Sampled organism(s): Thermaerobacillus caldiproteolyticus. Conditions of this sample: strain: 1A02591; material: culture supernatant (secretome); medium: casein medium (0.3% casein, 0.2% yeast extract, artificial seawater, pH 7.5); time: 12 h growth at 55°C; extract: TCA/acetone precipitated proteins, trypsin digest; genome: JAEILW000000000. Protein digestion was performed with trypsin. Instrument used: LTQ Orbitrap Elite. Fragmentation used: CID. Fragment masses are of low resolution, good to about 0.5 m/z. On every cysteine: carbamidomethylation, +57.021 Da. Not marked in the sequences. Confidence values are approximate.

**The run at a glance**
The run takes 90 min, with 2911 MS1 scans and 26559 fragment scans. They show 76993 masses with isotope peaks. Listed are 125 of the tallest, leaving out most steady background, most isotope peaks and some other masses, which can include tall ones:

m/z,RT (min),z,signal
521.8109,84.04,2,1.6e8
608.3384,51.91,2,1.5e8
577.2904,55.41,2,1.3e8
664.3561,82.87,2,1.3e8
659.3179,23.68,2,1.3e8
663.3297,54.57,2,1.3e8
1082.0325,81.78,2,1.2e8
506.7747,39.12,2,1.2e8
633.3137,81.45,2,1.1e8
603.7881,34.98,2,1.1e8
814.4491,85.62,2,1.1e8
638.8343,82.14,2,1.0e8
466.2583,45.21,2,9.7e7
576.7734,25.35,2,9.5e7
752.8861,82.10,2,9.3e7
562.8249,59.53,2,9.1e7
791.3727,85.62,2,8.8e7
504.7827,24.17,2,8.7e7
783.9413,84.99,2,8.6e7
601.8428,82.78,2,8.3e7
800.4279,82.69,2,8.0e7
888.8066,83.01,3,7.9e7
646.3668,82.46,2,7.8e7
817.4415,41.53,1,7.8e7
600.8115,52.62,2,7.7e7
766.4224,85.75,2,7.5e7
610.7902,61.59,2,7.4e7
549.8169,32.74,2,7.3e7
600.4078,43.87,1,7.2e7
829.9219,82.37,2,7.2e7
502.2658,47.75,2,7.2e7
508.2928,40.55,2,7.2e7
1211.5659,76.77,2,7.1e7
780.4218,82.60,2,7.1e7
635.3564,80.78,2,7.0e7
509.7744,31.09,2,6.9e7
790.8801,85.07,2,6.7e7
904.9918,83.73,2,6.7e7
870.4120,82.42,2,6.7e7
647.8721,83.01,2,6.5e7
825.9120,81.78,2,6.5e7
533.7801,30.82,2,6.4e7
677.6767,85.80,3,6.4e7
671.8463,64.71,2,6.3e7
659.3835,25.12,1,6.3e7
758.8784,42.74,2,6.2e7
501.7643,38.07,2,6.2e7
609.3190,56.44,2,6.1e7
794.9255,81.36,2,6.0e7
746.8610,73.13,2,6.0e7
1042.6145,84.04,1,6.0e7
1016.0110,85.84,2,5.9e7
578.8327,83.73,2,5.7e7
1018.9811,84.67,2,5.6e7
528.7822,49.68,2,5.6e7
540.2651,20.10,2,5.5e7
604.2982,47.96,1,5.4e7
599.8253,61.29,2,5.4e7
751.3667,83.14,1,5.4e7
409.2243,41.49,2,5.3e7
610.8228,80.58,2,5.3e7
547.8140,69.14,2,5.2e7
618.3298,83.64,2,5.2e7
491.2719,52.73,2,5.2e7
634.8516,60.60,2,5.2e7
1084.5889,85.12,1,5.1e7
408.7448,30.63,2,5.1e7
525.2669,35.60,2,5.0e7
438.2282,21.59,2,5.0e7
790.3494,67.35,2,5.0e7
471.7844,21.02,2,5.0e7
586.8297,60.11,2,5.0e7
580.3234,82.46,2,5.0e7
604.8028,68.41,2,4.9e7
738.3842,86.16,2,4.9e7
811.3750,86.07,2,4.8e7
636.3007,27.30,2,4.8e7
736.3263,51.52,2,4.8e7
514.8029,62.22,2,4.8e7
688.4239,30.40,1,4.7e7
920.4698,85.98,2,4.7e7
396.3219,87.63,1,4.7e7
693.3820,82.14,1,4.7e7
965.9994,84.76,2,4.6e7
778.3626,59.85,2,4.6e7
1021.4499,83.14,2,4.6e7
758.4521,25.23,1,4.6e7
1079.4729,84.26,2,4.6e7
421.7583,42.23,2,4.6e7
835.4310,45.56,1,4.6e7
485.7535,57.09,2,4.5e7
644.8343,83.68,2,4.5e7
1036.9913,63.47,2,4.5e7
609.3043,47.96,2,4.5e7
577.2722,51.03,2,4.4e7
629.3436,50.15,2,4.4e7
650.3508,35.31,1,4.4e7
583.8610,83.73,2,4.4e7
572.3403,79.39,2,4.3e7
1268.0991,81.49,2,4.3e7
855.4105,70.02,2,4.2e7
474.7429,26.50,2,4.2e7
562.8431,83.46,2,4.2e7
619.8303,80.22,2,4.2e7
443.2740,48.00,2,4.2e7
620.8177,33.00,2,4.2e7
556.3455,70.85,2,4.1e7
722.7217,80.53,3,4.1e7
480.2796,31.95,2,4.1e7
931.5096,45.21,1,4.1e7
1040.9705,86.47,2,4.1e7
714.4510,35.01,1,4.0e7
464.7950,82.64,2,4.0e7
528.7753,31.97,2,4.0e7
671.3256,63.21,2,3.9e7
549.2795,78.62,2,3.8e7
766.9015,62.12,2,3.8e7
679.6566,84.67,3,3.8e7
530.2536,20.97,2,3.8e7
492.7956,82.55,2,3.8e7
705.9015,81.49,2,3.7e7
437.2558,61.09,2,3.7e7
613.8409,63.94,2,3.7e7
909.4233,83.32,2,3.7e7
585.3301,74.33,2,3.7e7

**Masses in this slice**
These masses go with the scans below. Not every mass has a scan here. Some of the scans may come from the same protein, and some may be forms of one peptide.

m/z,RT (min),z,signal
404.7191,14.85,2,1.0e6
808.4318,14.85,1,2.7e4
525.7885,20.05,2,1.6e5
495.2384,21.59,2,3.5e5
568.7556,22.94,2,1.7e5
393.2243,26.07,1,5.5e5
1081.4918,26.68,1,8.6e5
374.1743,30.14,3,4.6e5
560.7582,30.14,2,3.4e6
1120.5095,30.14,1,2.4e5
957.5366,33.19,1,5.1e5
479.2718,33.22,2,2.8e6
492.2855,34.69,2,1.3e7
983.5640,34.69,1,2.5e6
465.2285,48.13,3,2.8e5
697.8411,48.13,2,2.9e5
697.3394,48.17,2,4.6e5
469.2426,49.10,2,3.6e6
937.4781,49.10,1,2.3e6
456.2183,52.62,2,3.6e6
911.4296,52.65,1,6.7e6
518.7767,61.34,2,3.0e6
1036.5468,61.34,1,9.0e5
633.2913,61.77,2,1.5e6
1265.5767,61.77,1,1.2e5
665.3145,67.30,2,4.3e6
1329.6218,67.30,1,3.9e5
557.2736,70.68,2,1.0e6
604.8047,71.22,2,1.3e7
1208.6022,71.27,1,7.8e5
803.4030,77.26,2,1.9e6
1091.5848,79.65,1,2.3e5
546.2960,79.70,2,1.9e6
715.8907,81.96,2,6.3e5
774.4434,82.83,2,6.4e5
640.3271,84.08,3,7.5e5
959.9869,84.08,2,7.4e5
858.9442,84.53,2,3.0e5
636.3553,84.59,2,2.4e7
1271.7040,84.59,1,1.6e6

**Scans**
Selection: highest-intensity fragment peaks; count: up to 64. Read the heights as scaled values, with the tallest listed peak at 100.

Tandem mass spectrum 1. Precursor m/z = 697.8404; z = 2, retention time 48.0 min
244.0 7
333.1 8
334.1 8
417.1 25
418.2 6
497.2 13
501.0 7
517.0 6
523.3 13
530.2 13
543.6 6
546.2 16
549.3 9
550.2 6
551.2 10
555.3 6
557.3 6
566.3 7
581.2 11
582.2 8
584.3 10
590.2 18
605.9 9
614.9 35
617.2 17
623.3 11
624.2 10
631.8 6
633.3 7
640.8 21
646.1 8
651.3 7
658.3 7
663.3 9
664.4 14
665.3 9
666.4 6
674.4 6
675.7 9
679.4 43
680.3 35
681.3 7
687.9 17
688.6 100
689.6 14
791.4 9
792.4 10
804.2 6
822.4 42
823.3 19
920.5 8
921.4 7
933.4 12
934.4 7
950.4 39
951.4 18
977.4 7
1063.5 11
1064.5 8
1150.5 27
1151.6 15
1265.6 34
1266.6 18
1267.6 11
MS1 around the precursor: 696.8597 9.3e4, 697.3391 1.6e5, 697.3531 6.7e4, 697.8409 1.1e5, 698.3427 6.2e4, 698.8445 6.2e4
Sequence: KDSLQEFENAGR picked at isotope +1, very strong, 99%
Ions assigned: b2 (244.0); y4 (417.1); y4 isotope (418.2); y9-H2O++ (523.3); y5 (546.2); b5-NH3 (555.3); y11++ (633.3); prec-H2O++ (688.6); y7 (822.4); y7 isotope (823.3); y8-NH3 (933.4); y8-NH3 isotope (934.4); y8 (950.4); y8 isotope (951.4); b8 (977.4); y9 (1063.5); y9 isotope (1064.5); y10 (1150.5); y10 isotope (1151.6); y11 (1265.6); y11 isotope (1266.6)

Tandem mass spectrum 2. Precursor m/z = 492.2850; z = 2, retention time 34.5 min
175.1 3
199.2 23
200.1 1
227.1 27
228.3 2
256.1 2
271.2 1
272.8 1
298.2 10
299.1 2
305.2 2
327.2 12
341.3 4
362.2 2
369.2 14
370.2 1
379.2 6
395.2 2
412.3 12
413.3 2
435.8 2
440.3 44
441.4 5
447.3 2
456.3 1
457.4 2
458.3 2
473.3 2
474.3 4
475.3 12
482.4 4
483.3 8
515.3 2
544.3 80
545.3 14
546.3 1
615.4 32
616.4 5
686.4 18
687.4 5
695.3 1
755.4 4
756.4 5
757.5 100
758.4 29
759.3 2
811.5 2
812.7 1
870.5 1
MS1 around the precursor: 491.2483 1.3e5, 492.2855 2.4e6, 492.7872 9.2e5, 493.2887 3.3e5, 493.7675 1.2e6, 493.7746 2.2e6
Sequence: IIAAAPSAGGR, very strong, 99%
Ions assigned: y1 (175.1); a2 (199.2); b2 (227.1); b3 (298.2); a4 (341.3); b4 (369.2); b4 isotope (370.2); y9++ (379.2); a5 (412.3); b5 (440.3); b5 isotope (441.4); prec-H2O++ (483.3); y6 (544.3); y6 isotope (545.3); y7 (615.4); y7 isotope (616.4); y8 (686.4); y8 isotope (687.4); y9 (757.5); y9 isotope (758.4)

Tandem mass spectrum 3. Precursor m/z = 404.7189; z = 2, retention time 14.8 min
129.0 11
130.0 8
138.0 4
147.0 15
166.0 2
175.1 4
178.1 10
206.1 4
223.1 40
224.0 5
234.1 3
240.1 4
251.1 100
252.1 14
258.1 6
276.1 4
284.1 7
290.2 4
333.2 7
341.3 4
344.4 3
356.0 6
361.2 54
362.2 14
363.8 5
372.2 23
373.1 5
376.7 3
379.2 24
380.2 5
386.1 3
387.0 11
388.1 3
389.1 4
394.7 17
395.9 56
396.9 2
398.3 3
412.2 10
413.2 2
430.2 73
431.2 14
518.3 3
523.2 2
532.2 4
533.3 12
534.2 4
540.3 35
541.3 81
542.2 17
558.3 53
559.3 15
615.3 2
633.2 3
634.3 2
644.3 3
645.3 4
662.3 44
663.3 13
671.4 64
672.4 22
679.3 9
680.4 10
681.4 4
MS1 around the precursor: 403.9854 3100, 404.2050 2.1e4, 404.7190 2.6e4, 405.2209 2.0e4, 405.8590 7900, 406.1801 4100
Sequence: HLQPGEK, very strong, 99%
Ions assigned: y1-H2O (129.0); y1 (147.0); a2 (223.1); b2 (251.1); y2-H2O (258.1); y2 (276.1); y3 (333.2); b3-H2O (361.2); b3 (379.2); b3 isotope (380.2); prec-H2O++ (395.9); y4-H2O (412.2); y4 (430.2); y4 isotope (431.2); b5 (533.3); b5 isotope (534.2); y5-NH3 (541.3); y5-NH3 isotope (542.2); y5 (558.3); y5 isotope (559.3); b6-H2O (644.3); b6-NH3 (645.3); b6 (662.3); b6 isotope (663.3); y6 (671.4); y6 isotope (672.4)

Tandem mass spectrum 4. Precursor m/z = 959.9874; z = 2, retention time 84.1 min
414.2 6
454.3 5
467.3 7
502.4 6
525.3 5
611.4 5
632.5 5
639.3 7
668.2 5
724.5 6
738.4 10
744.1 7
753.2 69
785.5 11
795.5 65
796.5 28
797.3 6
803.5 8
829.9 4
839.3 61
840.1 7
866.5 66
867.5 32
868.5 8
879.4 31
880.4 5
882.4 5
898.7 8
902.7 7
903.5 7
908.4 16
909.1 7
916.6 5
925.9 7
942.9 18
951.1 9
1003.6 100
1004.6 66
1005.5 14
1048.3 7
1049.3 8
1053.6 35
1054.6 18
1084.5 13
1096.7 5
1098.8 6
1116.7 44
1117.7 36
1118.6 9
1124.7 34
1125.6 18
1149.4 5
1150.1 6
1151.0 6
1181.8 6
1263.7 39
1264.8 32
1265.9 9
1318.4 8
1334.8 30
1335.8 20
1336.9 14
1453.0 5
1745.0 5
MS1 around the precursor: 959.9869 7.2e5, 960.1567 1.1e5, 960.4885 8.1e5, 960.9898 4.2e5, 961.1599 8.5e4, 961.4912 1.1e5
Sequence: LEGDGLAFLHAGGTIYER, very strong, 99%
Ions assigned: b5-H2O (454.3); y3 (467.3); y9++ (502.4); y11++ (632.5); b7-NH3 (639.3); y13++ (724.5); y6 (738.4); y14-H2O++ (744.1); y14++ (753.2); b8-H2O (785.5); y7 (795.5); y7 isotope (796.5); b8 (803.5); y16++ (839.3); y8 (866.5); y8 isotope (867.5); b9-H2O (898.7); b9 (916.6); prec-H2O++ (951.1); y9 (1003.6); y9 isotope (1004.6); b10 (1053.6); b10 isotope (1054.6); a11 (1096.7); y10-H2O (1098.8); y10 (1116.7); y10 isotope (1117.7); b11 (1124.7); b11 isotope (1125.6); b12 (1181.8); y11 (1263.7); y11 isotope (1264.8); y12 (1334.8); y12 isotope (1335.8); b15 (1453.0); b17 (1745.0)

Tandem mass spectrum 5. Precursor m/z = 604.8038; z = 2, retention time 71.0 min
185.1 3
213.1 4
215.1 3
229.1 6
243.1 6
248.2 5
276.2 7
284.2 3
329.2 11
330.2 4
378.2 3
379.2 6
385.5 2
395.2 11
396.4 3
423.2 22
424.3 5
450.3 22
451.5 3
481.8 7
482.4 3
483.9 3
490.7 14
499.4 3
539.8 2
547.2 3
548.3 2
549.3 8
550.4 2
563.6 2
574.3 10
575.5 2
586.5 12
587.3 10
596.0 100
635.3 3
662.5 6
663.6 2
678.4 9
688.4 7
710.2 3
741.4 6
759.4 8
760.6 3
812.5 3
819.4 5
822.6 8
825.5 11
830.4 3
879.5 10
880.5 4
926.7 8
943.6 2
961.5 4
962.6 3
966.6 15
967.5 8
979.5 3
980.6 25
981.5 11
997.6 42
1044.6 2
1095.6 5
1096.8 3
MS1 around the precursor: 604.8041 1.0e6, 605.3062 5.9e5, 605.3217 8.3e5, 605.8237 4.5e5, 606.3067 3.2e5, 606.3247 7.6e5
Sequence: IDTGCLVAMTK, very strong, 99%
Ions assigned: b2 (229.1); y2 (248.2); b3 (330.2); y3 (379.2); y4 (450.3); y4 isotope (451.5); y9++ (490.7); b5 (547.2); y5 (549.3); y5 isotope (550.4); prec-H2O++ (596.0); y6 (662.5); y6 isotope (663.6); b7-H2O (741.4); b7 (759.4); b7 isotope (760.6); b8-H2O (812.5); y7 (822.6); b8 (830.4); y8 (879.5); y8 isotope (880.5); b9 (961.5); y9 (980.6); y9 isotope (981.5); b10-H2O (1044.6); y10 (1095.6); y10 isotope (1096.8)

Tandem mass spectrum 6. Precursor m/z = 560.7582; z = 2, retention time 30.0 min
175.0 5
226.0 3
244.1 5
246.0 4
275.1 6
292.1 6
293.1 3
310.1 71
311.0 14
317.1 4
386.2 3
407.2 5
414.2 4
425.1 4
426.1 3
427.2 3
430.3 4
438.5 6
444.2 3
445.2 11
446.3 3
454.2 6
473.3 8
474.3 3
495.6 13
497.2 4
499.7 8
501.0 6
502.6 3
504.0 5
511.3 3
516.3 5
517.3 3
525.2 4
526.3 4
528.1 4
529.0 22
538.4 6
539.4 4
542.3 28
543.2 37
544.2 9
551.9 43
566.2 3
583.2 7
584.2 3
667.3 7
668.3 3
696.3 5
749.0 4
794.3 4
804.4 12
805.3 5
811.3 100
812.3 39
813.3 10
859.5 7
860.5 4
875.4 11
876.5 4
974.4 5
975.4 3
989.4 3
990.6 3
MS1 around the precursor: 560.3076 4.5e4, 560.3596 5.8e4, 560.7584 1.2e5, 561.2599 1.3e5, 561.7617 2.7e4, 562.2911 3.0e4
Sequence: MNAHEIDYK, very strong, 99%
Ions assigned: b2 (246.0); y2 (310.1); b3 (317.1); y3-H2O (407.2); y3 (425.1); b4 (454.2); y8++ (495.6); y4 (538.4); prec-H2O++ (551.9); b5-NH3 (566.2); b5 (583.2); b5 isotope (584.2); y5 (667.3); b6 (696.3); b7-NH3 (794.3); y6 (804.4); y6 isotope (805.3); b7 (811.3); b7 isotope (812.3); y7 (875.4); y7 isotope (876.5); b8 (974.4); b8 isotope (975.4); y8 (989.4)

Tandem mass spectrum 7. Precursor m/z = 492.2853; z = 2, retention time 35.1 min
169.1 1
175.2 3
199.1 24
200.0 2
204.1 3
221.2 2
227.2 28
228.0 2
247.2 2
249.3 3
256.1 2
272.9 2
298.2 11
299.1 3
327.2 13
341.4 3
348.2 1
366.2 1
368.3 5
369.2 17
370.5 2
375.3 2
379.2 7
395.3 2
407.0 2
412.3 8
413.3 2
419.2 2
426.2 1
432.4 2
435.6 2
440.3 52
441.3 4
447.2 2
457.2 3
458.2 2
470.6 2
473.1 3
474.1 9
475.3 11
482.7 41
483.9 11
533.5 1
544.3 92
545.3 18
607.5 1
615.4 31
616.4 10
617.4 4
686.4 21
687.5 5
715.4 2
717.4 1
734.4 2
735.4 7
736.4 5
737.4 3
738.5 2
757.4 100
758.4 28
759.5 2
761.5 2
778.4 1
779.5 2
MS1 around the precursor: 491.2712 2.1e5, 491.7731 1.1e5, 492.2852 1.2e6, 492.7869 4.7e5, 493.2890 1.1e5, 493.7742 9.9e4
Same precursor as scan 2. The peaks in common include that scan's b4, b5, y1, y6, y7, y8, y9 and y9++.
Sequence: IIAAAPSAGGR, very strong, 99%
Ions assigned: y1 (175.2); a2 (199.1); b2 (227.2); b3 (298.2); a4 (341.4); b4 (369.2); y9++ (379.2); a5 (412.3); b5 (440.3); b5 isotope (441.3); y5 (447.2); y6 (544.3); y6 isotope (545.3); y7 (615.4); y7 isotope (616.4); y8 (686.4); y8 isotope (687.5); y9 (757.4); y9 isotope (758.4)

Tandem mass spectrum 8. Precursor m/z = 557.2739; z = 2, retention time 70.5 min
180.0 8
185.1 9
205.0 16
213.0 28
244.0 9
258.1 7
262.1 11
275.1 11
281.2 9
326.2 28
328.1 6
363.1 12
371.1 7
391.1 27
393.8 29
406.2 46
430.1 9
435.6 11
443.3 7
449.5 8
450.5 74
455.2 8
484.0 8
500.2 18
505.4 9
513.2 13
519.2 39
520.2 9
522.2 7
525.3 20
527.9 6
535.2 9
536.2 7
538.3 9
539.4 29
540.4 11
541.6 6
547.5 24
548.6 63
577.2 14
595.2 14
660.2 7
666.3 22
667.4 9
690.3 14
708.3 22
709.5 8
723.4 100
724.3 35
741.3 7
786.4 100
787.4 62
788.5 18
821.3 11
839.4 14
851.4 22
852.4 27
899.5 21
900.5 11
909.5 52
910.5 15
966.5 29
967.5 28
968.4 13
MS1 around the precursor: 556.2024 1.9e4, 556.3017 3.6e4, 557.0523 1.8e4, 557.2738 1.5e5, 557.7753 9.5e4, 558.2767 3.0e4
Sequence: FGGEGFIMQK, very strong, 99%
Ions assigned: b2 (205.0); b3-H2O (244.0); y2-NH3 (258.1); b3 (262.1); y2 (275.1); a4 (363.1); b4 (391.1); y3 (406.2); b5-H2O (430.1); y8++ (455.2); y4 (519.2); y4 isotope (520.2); prec-H2O++ (548.6); b6-H2O (577.2); b6 (595.2); y5 (666.3); y5 isotope (667.4); b7-H2O (690.3); b7 (708.3); b7 isotope (709.5); y6 (723.4); y6 isotope (724.3); b8-H2O (821.3); b8 (839.4); y7 (852.4); y8 (909.5); y8 isotope (910.5); y9 (966.5)

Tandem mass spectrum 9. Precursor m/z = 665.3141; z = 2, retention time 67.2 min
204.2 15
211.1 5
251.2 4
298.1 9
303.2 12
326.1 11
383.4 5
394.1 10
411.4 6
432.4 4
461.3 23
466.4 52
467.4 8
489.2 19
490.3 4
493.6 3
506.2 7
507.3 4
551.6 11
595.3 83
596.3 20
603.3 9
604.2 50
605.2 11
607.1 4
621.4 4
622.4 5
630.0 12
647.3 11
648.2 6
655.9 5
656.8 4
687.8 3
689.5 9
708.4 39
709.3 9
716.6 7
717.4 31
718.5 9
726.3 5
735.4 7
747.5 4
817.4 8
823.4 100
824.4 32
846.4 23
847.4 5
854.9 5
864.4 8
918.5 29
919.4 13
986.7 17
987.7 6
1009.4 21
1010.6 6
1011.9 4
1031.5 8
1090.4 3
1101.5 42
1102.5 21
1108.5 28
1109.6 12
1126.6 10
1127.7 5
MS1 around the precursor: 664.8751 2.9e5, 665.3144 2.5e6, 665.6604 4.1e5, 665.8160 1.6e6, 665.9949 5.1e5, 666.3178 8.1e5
Sequence: EVDYDIEYVGK, very strong, 99%
Ions assigned: y2 (204.2); b2-H2O (211.1); y5++ (298.1); y3 (303.2); b3-H2O (326.1); y4 (466.4); y4 isotope (467.4); b4-H2O (489.2); b4-H2O isotope (490.3); b4 (507.3); y9++ (551.6); y5 (595.3); y5 isotope (596.3); b5-H2O (604.2); b5-H2O isotope (605.2); b5 (622.4); y6 (708.4); y6 isotope (709.3); b6-H2O (717.4); b6-H2O isotope (718.5); b6 (735.4); y7 (823.4); y7 isotope (824.4); b7-H2O (846.4); b7 (864.4); y8 (986.7); y8 isotope (987.7); b8-H2O (1009.4); b8-H2O isotope (1010.6); y9 (1101.5); y9 isotope (1102.5); b9-H2O (1108.5); b9-H2O isotope (1109.6); b9 (1126.6); b9 isotope (1127.7)

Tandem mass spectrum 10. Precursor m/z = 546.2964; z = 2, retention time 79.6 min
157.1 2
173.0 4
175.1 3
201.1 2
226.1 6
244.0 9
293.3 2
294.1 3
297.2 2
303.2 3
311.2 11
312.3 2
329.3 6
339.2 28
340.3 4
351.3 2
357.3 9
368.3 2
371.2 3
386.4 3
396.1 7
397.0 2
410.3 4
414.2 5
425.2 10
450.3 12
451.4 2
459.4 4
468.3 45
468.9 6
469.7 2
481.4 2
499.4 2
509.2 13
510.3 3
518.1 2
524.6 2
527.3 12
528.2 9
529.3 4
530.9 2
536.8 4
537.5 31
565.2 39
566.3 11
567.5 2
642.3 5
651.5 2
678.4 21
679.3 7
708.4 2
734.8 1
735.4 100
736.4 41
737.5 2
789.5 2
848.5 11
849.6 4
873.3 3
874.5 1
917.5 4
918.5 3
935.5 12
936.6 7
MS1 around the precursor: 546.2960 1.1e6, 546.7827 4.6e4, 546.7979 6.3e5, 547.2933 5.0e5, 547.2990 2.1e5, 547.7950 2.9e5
Sequence: GVSIGIDFQR, very strong, 99%
Ions assigned: y1 (175.1); b3-H2O (226.1); b3 (244.0); y2 (303.2); a4 (329.3); b4-H2O (339.2); b4 (357.3); y6++ (368.3); b5-H2O (396.1); b5-H2O isotope (397.0); b5 (414.2); y7++ (425.2); y3 (450.3); y3 isotope (451.4); y8++ (468.3); a6 (499.4); b6 (527.3); prec-H2O++ (537.5); y4 (565.2); y4 isotope (566.3); b7 (642.3); y5 (678.4); y5 isotope (679.3); y6 (735.4); y6 isotope (736.4); y7 (848.5); y7 isotope (849.6); y8 (935.5); y8 isotope (936.6)

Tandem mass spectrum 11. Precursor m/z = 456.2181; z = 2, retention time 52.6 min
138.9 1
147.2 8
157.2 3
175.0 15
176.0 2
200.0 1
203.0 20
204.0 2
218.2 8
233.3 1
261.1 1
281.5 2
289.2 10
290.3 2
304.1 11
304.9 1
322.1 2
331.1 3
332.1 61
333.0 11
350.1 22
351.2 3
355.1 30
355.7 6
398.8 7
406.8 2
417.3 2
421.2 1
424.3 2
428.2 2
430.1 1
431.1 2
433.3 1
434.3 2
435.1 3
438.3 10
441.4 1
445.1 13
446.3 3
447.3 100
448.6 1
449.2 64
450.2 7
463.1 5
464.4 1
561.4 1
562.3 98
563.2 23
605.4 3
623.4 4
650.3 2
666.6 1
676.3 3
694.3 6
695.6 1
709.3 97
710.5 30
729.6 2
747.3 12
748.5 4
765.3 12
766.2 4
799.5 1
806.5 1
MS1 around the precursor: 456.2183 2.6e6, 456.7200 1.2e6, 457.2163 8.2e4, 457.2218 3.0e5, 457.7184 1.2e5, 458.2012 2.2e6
Sequence: DSFLCAAK, very strong, 99%
Ions assigned: y1 (147.2); a2 (175.0); b2 (203.0); y2 (218.2); y3 (289.2); a3 (322.1); b3-H2O (332.1); b3 (350.1); b3 isotope (351.2); y6++ (355.1); y7++ (398.8); a4 (435.1); b4-H2O (445.1); b4-H2O isotope (446.3); prec-H2O++ (447.3); y4 (449.2); y4 isotope (450.2); b4 (463.1); y5 (562.3); y5 isotope (563.2); b5 (623.4); b6-H2O (676.3); b6 (694.3); y6 (709.3); y6 isotope (710.5); b7-H2O (747.3); b7 (765.3); b7 isotope (766.2)

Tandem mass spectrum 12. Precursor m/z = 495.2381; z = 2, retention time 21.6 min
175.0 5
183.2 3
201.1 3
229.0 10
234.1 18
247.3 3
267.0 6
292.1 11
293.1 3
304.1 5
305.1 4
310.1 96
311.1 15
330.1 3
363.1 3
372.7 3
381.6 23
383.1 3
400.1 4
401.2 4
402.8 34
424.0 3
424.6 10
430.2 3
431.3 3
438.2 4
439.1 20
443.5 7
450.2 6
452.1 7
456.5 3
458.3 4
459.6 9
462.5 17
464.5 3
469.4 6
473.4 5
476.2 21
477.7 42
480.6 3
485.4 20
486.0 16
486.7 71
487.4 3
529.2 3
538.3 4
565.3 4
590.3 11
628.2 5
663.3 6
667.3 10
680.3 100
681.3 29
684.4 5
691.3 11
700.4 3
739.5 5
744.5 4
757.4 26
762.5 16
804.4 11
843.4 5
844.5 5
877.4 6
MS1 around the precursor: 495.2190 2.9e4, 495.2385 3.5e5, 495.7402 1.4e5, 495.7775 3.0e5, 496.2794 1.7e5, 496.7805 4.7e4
Compared with scan 6, this peptide measures about 131.04 Da lighter. Shared peaks include that scan's y2, y4, y5 and y6. Moved by the same mass: that scan's b5 to 452.1 (b4 here), b6 to 565.3 (b5 here), b7 to 680.3 (b6 here), b8 to 843.4 (b7 here).
Sequence: NAHEIDYK, very strong, 98%
Ions assigned: y2-H2O (292.1); y2 (310.1); y6++ (402.8); y7++ (438.2); b4 (452.1); prec-H2O++ (486.0); y4 (538.3); b5 (565.3); b6-NH3 (663.3); y5 (667.3); b6 (680.3); b6 isotope (681.3); y6 (804.4); b7 (843.4)

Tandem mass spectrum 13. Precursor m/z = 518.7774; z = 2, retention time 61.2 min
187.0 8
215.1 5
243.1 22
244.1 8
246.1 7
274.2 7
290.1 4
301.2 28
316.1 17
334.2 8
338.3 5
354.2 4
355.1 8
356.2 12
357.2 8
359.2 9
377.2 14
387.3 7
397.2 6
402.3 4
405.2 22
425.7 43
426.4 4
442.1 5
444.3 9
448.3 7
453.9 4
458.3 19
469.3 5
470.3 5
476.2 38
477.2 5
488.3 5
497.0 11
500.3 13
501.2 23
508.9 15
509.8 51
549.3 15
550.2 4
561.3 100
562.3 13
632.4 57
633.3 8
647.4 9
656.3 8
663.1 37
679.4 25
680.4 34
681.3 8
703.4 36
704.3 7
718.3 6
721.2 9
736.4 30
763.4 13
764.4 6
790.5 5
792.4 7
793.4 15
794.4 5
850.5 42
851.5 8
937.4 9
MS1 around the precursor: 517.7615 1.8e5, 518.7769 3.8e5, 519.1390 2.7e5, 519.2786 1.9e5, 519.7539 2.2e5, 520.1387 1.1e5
Sequence: VSFAAPYPGK, very strong, 99%
Ions assigned: y3 (301.2); b3-H2O (316.1); b3 (334.2); a4 (377.2); b4-H2O (387.3); b4 (405.2); y8++ (425.7); a5 (448.3); b5-H2O (458.3); y9++ (469.3); b5 (476.2); b5 isotope (477.2); prec-H2O++ (509.8); y5 (561.3); y5 isotope (562.3); y6 (632.4); y6 isotope (633.3); y7 (703.4); y7 isotope (704.3); b7-H2O (718.3); b7 (736.4); y8 (850.5); y8 isotope (851.5); y9 (937.4)

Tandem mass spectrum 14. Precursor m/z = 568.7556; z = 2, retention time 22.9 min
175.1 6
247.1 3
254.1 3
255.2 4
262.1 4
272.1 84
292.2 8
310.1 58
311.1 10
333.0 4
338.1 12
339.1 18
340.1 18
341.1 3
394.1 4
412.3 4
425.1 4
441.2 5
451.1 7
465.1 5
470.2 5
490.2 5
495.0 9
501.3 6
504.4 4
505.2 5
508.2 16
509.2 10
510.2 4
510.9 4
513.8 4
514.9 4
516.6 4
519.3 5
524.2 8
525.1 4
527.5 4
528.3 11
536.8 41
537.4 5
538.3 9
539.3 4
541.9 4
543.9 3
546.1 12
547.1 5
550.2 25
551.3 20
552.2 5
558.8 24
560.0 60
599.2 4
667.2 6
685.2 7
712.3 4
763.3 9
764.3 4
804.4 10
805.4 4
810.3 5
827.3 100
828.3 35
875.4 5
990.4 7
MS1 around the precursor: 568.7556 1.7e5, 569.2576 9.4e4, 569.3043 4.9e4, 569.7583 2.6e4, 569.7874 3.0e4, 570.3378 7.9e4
Against scan 6, this peptide measures about 15.99 Da heavier. Recurring here: scan 6's y2, y3, y4, y5, y6 and y7. Moved by the same mass: that scan's b2 to 262.1, b3 to 333.0, b4 to 470.2, b5 to 599.2, b6 to 712.3.
Sequence: M[+15.9949]NAHEIDYK, very strong, 99%
Ions assigned: b2 (262.1); y2-H2O (292.2); y2 (310.1); b3 (333.0); y3 (425.1); b4 (470.2); y4 (538.3); y4 isotope (539.3); prec-H2O++ (560.0); b5 (599.2); y5 (667.2); b6 (712.3); y6 (804.4); y6 isotope (805.4); b7-NH3 (810.3); b7 (827.3); b7 isotope (828.3); y7 (875.4); b8 (990.4)

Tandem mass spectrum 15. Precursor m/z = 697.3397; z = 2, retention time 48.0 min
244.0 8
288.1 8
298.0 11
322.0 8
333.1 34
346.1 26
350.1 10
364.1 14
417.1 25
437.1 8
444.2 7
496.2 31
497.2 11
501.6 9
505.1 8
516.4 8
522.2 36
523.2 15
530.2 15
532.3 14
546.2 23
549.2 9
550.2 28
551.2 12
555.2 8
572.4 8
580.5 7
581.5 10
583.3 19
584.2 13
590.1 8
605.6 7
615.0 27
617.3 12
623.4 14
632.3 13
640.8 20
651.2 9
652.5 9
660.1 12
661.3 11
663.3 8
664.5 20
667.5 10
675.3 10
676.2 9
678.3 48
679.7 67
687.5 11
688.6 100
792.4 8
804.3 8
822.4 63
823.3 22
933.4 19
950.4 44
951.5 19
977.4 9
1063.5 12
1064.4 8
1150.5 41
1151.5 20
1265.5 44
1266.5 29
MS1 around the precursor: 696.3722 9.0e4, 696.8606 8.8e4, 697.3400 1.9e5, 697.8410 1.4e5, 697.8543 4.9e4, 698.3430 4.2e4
Sequence: KDSLQEFENAGR, very strong, 99%
Ions assigned: b2 (244.0); y4 (417.1); b4 (444.2); y9++ (532.3); y5 (546.2); b5-NH3 (555.2); b5 (572.4); y6-H2O (675.3); prec-H2O++ (688.6); y7-H2O (804.3); y7 (822.4); y7 isotope (823.3); y8-NH3 (933.4); y8 (950.4); y8 isotope (951.5); b8 (977.4); y9 (1063.5); y9 isotope (1064.4); y10 (1150.5); y10 isotope (1151.5); y11 (1265.5); y11 isotope (1266.5)

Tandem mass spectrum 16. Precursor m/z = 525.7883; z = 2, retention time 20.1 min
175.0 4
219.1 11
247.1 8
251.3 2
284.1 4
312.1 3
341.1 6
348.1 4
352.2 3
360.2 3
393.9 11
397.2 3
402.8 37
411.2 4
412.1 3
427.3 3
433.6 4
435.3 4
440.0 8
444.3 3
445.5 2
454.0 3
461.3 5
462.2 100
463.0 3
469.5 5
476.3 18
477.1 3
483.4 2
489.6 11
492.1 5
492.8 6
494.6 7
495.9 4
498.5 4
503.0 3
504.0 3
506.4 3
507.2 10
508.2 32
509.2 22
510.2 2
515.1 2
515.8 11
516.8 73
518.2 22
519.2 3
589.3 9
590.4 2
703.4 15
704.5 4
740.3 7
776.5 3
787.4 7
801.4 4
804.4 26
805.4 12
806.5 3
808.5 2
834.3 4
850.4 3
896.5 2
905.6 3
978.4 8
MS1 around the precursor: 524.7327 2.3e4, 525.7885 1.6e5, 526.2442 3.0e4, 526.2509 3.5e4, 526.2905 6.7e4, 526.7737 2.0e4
Sequence: VFTNAGTGKR, very strong, 99%
Ions assigned: y1 (175.0); a2 (219.1); b2 (247.1); b3 (348.1); y7++ (352.2); y3 (360.2); y8-H2O++ (393.9); y8++ (402.8); y4 (461.3); b4 (462.2); y9++ (476.3); b5-H2O (515.1); prec-H2O++ (516.8); y5 (518.2); y5 isotope (519.2); y6 (589.3); y7 (703.4); y7 isotope (704.5); y8-NH3 (787.4); y8 (804.4); y8 isotope (805.4)

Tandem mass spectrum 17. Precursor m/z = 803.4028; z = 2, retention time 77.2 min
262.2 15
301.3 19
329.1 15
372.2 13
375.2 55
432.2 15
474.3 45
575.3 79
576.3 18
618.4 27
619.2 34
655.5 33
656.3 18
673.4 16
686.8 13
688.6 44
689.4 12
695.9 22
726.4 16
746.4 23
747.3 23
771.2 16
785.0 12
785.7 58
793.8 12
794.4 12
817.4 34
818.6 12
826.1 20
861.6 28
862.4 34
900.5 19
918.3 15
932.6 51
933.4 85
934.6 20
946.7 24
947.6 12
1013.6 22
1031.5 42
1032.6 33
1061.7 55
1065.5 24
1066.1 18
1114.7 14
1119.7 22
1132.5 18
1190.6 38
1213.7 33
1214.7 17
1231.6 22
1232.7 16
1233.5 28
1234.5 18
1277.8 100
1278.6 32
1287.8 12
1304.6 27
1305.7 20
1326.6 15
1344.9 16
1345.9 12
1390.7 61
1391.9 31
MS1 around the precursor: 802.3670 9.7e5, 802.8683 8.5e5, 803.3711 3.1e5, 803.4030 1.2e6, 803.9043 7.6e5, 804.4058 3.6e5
Sequence: SQLSEDEELTVLSR, very strong, 99%
Ions assigned: y2 (262.2); a3 (301.3); b3 (329.1); y3 (375.2); y4 (474.3); y5 (575.3); y5 isotope (576.3); y6 (688.6); y6 isotope (689.4); y12++ (695.9); b7-H2O (771.2); prec-H2O++ (794.4); y7 (817.4); y7 isotope (818.6); b8-H2O (900.5); b8 (918.3); y8 (946.7); y8 isotope (947.6); b9-H2O (1013.6); b9 (1031.5); b9 isotope (1032.6); y9 (1061.7); b10 (1132.5); y10 (1190.6); b11-H2O (1213.7); b11-H2O isotope (1214.7); b11 (1231.6); b11 isotope (1232.7); y11 (1277.8); y11 isotope (1278.6); b12-H2O (1326.6); b12 (1344.9); b12 isotope (1345.9); y12 (1390.7); y12 isotope (1391.9)

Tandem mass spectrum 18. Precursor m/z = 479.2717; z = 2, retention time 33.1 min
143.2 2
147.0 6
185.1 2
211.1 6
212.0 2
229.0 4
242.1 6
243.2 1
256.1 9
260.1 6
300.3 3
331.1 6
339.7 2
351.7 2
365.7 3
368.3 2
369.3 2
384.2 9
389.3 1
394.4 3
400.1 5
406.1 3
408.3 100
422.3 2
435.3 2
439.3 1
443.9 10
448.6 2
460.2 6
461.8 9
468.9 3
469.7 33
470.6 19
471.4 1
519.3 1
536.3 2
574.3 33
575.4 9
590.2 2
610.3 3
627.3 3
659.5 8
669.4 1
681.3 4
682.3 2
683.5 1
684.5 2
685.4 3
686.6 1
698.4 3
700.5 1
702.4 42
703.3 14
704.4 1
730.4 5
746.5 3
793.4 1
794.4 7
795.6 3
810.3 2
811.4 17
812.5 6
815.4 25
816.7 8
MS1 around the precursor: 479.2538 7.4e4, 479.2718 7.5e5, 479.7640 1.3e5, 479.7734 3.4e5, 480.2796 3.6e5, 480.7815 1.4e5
Sequence: AALQNEAIK, very strong, 99%
Ions assigned: y1 (147.0); y2-H2O (242.1); b3 (256.1); y2 (260.1); y3 (331.1); y6++ (351.7); b4 (384.2); y7++ (408.3); y8++ (443.9); y4 (460.2); y5 (574.3); y5 isotope (575.4); b6-NH3 (610.3); b6 (627.3); b7-NH3 (681.3); b7-NH3 isotope (682.3); y6-NH3 (685.4); y6-NH3 isotope (686.6); b7 (698.4); y6 (702.4); y6 isotope (703.3); b8-NH3 (794.4); b8-NH3 isotope (795.6); b8 (811.4); b8 isotope (812.5); y7 (815.4)

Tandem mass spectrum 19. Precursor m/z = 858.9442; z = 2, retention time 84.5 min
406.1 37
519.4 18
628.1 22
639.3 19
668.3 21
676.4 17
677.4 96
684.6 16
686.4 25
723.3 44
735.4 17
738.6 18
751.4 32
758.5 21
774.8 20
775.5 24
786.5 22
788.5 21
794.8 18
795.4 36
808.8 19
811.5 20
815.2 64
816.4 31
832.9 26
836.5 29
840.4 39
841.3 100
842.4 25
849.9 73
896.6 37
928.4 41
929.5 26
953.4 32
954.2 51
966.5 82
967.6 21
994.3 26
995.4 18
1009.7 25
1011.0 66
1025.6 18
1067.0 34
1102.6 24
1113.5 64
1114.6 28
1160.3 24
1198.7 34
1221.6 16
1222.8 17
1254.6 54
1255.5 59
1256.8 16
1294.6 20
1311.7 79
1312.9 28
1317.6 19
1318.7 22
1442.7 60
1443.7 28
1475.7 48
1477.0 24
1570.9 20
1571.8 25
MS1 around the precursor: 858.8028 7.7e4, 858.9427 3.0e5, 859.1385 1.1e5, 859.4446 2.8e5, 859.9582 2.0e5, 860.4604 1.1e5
Against scan 8, the neutral mass is about 603.34 Da heavier. Recurring here: that scan's y3, y4, y6 and y9. Moved by the same mass: that scan's b6 to 1198.7 (b12 here), b7 to 1311.7 (b13 here), b8 to 1442.7 (b14 here).
Sequence: KLGTGFFGGEGFIMQK, very strong, 99%
Ions assigned: y3 (406.1); y4 (519.4); y6 (723.3); y14++ (738.6); b7 (751.4); y15++ (795.4); prec-H2O++ (849.9); y9 (966.5); y9 isotope (967.6); y10 (1113.5); y10 isotope (1114.6); b12 (1198.7); b13-NH3 (1294.6); b13 (1311.7); b13 isotope (1312.9); y12 (1317.6); b14 (1442.7); b14 isotope (1443.7); y14 (1475.7); b15 (1570.9); y15-NH3 (1571.8)

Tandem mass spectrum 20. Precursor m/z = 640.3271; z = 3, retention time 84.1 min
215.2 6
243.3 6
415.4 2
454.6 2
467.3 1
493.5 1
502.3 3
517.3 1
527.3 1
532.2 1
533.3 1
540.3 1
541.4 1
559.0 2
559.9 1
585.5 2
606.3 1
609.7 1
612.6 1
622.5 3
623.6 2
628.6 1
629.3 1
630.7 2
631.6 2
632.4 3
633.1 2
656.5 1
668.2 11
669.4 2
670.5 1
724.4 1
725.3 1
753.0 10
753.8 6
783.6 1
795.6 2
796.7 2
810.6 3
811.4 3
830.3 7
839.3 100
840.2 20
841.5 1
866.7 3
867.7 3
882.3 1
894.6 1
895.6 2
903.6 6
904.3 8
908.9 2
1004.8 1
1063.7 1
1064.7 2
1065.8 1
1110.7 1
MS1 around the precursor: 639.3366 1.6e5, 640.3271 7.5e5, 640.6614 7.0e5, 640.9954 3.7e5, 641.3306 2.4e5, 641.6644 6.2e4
The same neutral mass as scan 4, at another charge and at about the same time. The peaks in common include that scan's y7, y8, y9++, y11++, y14++ and y16++.
Sequence: LEGDGLAFLHAGGTIYER, very strong, 99%
Ions assigned: a2 (215.2); b2 (243.3); y9++ (502.3); y10++ (559.0); b6 (585.5); y11++ (632.4); y12++ (668.2); y14++ (753.0); y7 (795.6); y15++ (810.6); y16++ (839.3); y8 (866.7); y17++ (903.6)

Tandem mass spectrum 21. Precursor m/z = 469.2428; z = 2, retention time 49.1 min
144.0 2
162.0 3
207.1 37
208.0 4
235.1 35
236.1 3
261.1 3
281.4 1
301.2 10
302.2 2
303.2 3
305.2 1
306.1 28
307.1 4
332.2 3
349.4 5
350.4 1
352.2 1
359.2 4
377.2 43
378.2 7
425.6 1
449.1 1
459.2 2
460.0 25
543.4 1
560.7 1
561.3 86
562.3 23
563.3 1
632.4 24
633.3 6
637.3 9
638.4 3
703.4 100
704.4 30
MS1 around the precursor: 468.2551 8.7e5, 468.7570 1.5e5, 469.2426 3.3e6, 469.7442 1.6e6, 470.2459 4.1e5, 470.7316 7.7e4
Relative to scan 13, this peptide measures about 99.07 Da lighter. Recurring here: scan 13's y3, y5, y6 and y7. Shifted by that mass: scan 13's b3 to 235.1 (b2 here), b4 to 306.1 (b3 here), b5 to 377.2 (b4 here), b7 to 637.3 (b6 here).
Sequence: SFAAPYPGK, very strong, 99%
Ions assigned: a2 (207.1); b2 (235.1); y3 (301.2); b3 (306.1); b4-H2O (359.2); b4 (377.2); b4 isotope (378.2); prec-H2O++ (460.0); y5 (561.3); y5 isotope (562.3); y6 (632.4); y6 isotope (633.3); b6 (637.3); b6 isotope (638.4); y7 (703.4); y7 isotope (704.4)

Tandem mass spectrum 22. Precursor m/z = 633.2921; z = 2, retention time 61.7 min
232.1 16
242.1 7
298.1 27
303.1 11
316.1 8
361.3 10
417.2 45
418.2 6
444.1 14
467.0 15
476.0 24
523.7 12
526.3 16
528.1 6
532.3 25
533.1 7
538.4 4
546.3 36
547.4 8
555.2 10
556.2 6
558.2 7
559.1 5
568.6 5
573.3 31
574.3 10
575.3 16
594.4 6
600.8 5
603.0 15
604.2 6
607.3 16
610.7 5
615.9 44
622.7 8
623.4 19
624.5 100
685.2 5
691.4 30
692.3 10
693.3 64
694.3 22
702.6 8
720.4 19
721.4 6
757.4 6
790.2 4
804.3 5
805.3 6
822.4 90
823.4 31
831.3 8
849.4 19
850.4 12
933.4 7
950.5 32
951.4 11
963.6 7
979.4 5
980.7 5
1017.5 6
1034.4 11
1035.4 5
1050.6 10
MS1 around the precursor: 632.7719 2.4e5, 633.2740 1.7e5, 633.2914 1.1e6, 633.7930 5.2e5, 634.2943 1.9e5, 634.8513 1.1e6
Against scan 15, the neutral mass is about 128.10 Da lighter. The peaks in common include scan 15's y4, y5, y7, y8 and y9++. Moved by the same mass: scan 15's b4 to 316.1 (b3 here), b5 to 444.1 (b4 here), b8 to 849.4 (b7 here).
Sequence: DSLQEFENAGR, very strong, 99%
Ions assigned: y2 (232.1); b3-H2O (298.1); y3 (303.1); b3 (316.1); y4 (417.2); y4 isotope (418.2); b4 (444.1); y8++ (476.0); y9++ (532.3); y5 (546.3); y5 isotope (547.4); b5-H2O (555.2); b5 (573.3); b5 isotope (574.3); prec-H2O++ (624.5); y6 (693.3); y6 isotope (694.3); b6 (720.4); b6 isotope (721.4); y7-H2O (804.3); y7-NH3 (805.3); y7 (822.4); y7 isotope (823.4); b7-H2O (831.3); b7 (849.4); b7 isotope (850.4); y8-NH3 (933.4); y8 (950.5); y8 isotope (951.4); b9-NH3 (1017.5); b9 (1034.4); b9 isotope (1035.4)

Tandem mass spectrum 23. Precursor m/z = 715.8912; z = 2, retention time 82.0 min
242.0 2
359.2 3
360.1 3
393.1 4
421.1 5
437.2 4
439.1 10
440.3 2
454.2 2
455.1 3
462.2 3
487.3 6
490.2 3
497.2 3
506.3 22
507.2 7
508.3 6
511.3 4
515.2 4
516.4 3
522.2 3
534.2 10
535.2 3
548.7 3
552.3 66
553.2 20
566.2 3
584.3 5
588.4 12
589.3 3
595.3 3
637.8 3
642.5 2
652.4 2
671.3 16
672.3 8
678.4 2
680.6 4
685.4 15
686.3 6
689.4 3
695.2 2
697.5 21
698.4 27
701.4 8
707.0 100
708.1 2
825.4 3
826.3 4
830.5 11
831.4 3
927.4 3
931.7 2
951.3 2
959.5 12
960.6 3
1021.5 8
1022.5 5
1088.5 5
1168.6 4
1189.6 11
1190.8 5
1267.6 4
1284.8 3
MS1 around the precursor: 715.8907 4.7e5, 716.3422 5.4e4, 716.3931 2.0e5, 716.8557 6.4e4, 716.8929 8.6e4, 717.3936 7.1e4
Sequence: QLTEEELTQIVK, very strong, 99%
Ions assigned: b2 (242.0); y3 (359.2); b4-H2O (454.2); b4-NH3 (455.1); y4 (487.3); b5-NH3 (584.3); y5 (588.4); y5 isotope (589.3); y10++ (595.3); y6 (701.4); prec-H2O++ (707.0); b7-H2O (825.4); b7-NH3 (826.3); y7 (830.5); y7 isotope (831.4); b8-NH3 (927.4); y8 (959.5); y8 isotope (960.6); y9 (1088.5); b10-NH3 (1168.6); y10 (1189.6); y10 isotope (1190.8); b11-NH3 (1267.6)

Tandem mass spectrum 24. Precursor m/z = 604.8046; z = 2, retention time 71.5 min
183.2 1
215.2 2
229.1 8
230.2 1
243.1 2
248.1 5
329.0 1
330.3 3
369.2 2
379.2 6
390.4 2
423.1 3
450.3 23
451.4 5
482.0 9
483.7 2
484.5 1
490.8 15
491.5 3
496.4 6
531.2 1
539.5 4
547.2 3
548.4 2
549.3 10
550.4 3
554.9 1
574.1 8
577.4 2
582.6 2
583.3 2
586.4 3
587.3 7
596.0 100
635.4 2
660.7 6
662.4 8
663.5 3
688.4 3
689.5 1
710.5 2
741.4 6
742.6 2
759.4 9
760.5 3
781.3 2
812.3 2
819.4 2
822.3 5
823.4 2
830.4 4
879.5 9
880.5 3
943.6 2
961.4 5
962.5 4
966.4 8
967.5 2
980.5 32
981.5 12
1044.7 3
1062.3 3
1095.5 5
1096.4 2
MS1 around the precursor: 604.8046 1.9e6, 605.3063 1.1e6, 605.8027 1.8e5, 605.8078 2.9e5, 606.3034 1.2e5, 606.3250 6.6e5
The same precursor as scan 5. Shared peaks include that scan's y4, y5, y6, y7, y8, y9, y9++ and y10.
Sequence: IDTGCLVAMTK, very strong, 99%
Ions assigned: b2 (229.1); y2 (248.1); b3 (330.3); b4-H2O (369.2); y3 (379.2); y4 (450.3); y4 isotope (451.4); y9-H2O++ (482.0); y9++ (490.8); b5 (547.2); y5 (549.3); y5 isotope (550.4); prec-H2O++ (596.0); y6 (662.4); y6 isotope (663.5); b7-H2O (741.4); b7-H2O isotope (742.6); b7 (759.4); b7 isotope (760.5); y7 (822.3); y7 isotope (823.4); b8 (830.4); y8 (879.5); y8 isotope (880.5); b9-H2O (943.6); b9 (961.4); y9 (980.5); y9 isotope (981.5); y10 (1095.5); y10 isotope (1096.4)

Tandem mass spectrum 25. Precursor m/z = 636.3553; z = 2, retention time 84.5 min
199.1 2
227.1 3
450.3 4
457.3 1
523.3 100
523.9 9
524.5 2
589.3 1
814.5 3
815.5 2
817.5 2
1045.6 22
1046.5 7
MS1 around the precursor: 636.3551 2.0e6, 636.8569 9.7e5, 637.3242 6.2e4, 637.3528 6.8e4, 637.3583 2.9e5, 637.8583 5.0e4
Sequence: IIPMDLSQLGGK, strong, 90%
Ions assigned: a2 (199.1); b2 (227.1); y10++ (523.3); y10 (1045.6); y10 isotope (1046.5)

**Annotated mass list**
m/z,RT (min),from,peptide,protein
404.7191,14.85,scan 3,HLQPGEK,Uncharacterized protein (TIGR00266 family) (A0A7V9Z4R4)
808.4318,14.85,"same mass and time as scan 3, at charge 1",HLQPGEK,Uncharacterized protein (TIGR00266 family) (A0A7V9Z4R4)
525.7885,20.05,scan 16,VFTNAGTGKR,Uncharacterized protein (TIGR00266 family) (A0A7V9Z4R4)
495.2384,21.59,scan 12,NAHEIDYK,Uncharacterized protein (TIGR00266 family) (A0A7V9Z4R4)
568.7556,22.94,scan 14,M[+15.9949]NAHEIDYK,Uncharacterized protein (TIGR00266 family) (A0A7V9Z4R4)
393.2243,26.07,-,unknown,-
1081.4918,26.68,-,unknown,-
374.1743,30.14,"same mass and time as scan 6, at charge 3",MNAHEIDYK,Uncharacterized protein (TIGR00266 family) (A0A7V9Z4R4)
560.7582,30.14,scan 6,MNAHEIDYK,Uncharacterized protein (TIGR00266 family) (A0A7V9Z4R4)
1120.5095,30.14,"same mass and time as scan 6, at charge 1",MNAHEIDYK,Uncharacterized protein (TIGR00266 family) (A0A7V9Z4R4)
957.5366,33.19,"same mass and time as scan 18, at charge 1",AALQNEAIK,GatB/YqeY domain-containing protein (A0A7V9Z3S5)
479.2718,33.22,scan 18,AALQNEAIK,GatB/YqeY domain-containing protein (A0A7V9Z3S5)
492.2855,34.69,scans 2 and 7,IIAAAPSAGGR,Uncharacterized protein (TIGR00266 family) (A0A7V9Z4R4)
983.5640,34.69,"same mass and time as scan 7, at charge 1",IIAAAPSAGGR,Uncharacterized protein (TIGR00266 family) (A0A7V9Z4R4)
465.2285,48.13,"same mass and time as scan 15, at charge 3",KDSLQEFENAGR,GatB/YqeY domain-containing protein (A0A7V9Z3S5)
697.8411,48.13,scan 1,KDSLQEFENAGR picked at isotope +1,GatB/YqeY domain-containing protein (A0A7V9Z3S5)
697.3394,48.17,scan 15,KDSLQEFENAGR,GatB/YqeY domain-containing protein (A0A7V9Z3S5)
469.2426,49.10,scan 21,SFAAPYPGK,Uncharacterized protein (TIGR00266 family) (A0A7V9Z4R4)
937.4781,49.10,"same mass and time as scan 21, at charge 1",SFAAPYPGK,Uncharacterized protein (TIGR00266 family) (A0A7V9Z4R4)
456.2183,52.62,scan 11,DSFLCAAK,Uncharacterized protein (TIGR00266 family) (A0A7V9Z4R4)
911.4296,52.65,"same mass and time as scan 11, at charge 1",DSFLCAAK,Uncharacterized protein (TIGR00266 family) (A0A7V9Z4R4)
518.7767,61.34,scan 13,VSFAAPYPGK,Uncharacterized protein (TIGR00266 family) (A0A7V9Z4R4)
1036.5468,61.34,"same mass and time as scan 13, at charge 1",VSFAAPYPGK,Uncharacterized protein (TIGR00266 family) (A0A7V9Z4R4)
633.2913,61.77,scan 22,DSLQEFENAGR,GatB/YqeY domain-containing protein (A0A7V9Z3S5)
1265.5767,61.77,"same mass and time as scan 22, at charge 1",DSLQEFENAGR,GatB/YqeY domain-containing protein (A0A7V9Z3S5)
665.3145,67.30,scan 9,EVDYDIEYVGK,Uncharacterized protein (TIGR00266 family) (A0A7V9Z4R4)
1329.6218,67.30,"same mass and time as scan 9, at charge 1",EVDYDIEYVGK,Uncharacterized protein (TIGR00266 family) (A0A7V9Z4R4)
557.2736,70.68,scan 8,FGGEGFIMQK,Uncharacterized protein (TIGR00266 family) (A0A7V9Z4R4)
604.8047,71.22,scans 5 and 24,IDTGCLVAMTK,Uncharacterized protein (TIGR00266 family) (A0A7V9Z4R4)
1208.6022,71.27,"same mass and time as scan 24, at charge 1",IDTGCLVAMTK,Uncharacterized protein (TIGR00266 family) (A0A7V9Z4R4)
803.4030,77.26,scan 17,SQLSEDEELTVLSR,GatB/YqeY domain-containing protein (A0A7V9Z3S5)
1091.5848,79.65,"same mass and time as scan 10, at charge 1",GVSIGIDFQR,Uncharacterized protein (TIGR00266 family) (A0A7V9Z4R4)
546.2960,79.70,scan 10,GVSIGIDFQR,Uncharacterized protein (TIGR00266 family) (A0A7V9Z4R4)
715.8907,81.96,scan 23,QLTEEELTQIVK,GatB/YqeY domain-containing protein (A0A7V9Z3S5)
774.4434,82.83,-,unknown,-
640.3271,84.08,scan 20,LEGDGLAFLHAGGTIYER,Uncharacterized protein (TIGR00266 family) (A0A7V9Z4R4)
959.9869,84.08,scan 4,LEGDGLAFLHAGGTIYER,Uncharacterized protein (TIGR00266 family) (A0A7V9Z4R4)
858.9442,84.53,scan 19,KLGTGFFGGEGFIMQK,Uncharacterized protein (TIGR00266 family) (A0A7V9Z4R4)
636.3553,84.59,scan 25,IIPMDLSQLGGK,Uncharacterized protein (TIGR00266 family) (A0A7V9Z4R4)
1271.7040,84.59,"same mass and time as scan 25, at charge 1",IIPMDLSQLGGK,Uncharacterized protein (TIGR00266 family) (A0A7V9Z4R4)

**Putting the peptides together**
- Scans 1, 15, 17, 18, 22 and 23: 5 peptides of GatB/YqeY domain-containing protein (HNR31_000280, A0A7V9Z3S5, Thermaerobacillus caldiproteolyticus). These scans cover residues 31-39, 43-56, 62-73 and 94-105 of its 149 residues.
- Scans 2, 3, 4, 5, 6, 7, 8, 9, 10, 11, 12, 13, 14, 16, 19, 20, 21, 24 and 25: 15 peptides of Uncharacterized protein (TIGR00266 family) (HNR31_000680, A0A7V9Z4R4, Thermaerobacillus caldiproteolyticus). These scans cover residues 1-9, 79-88, 90-111, 117-175, 178-199 and 235-245 of its 264 residues.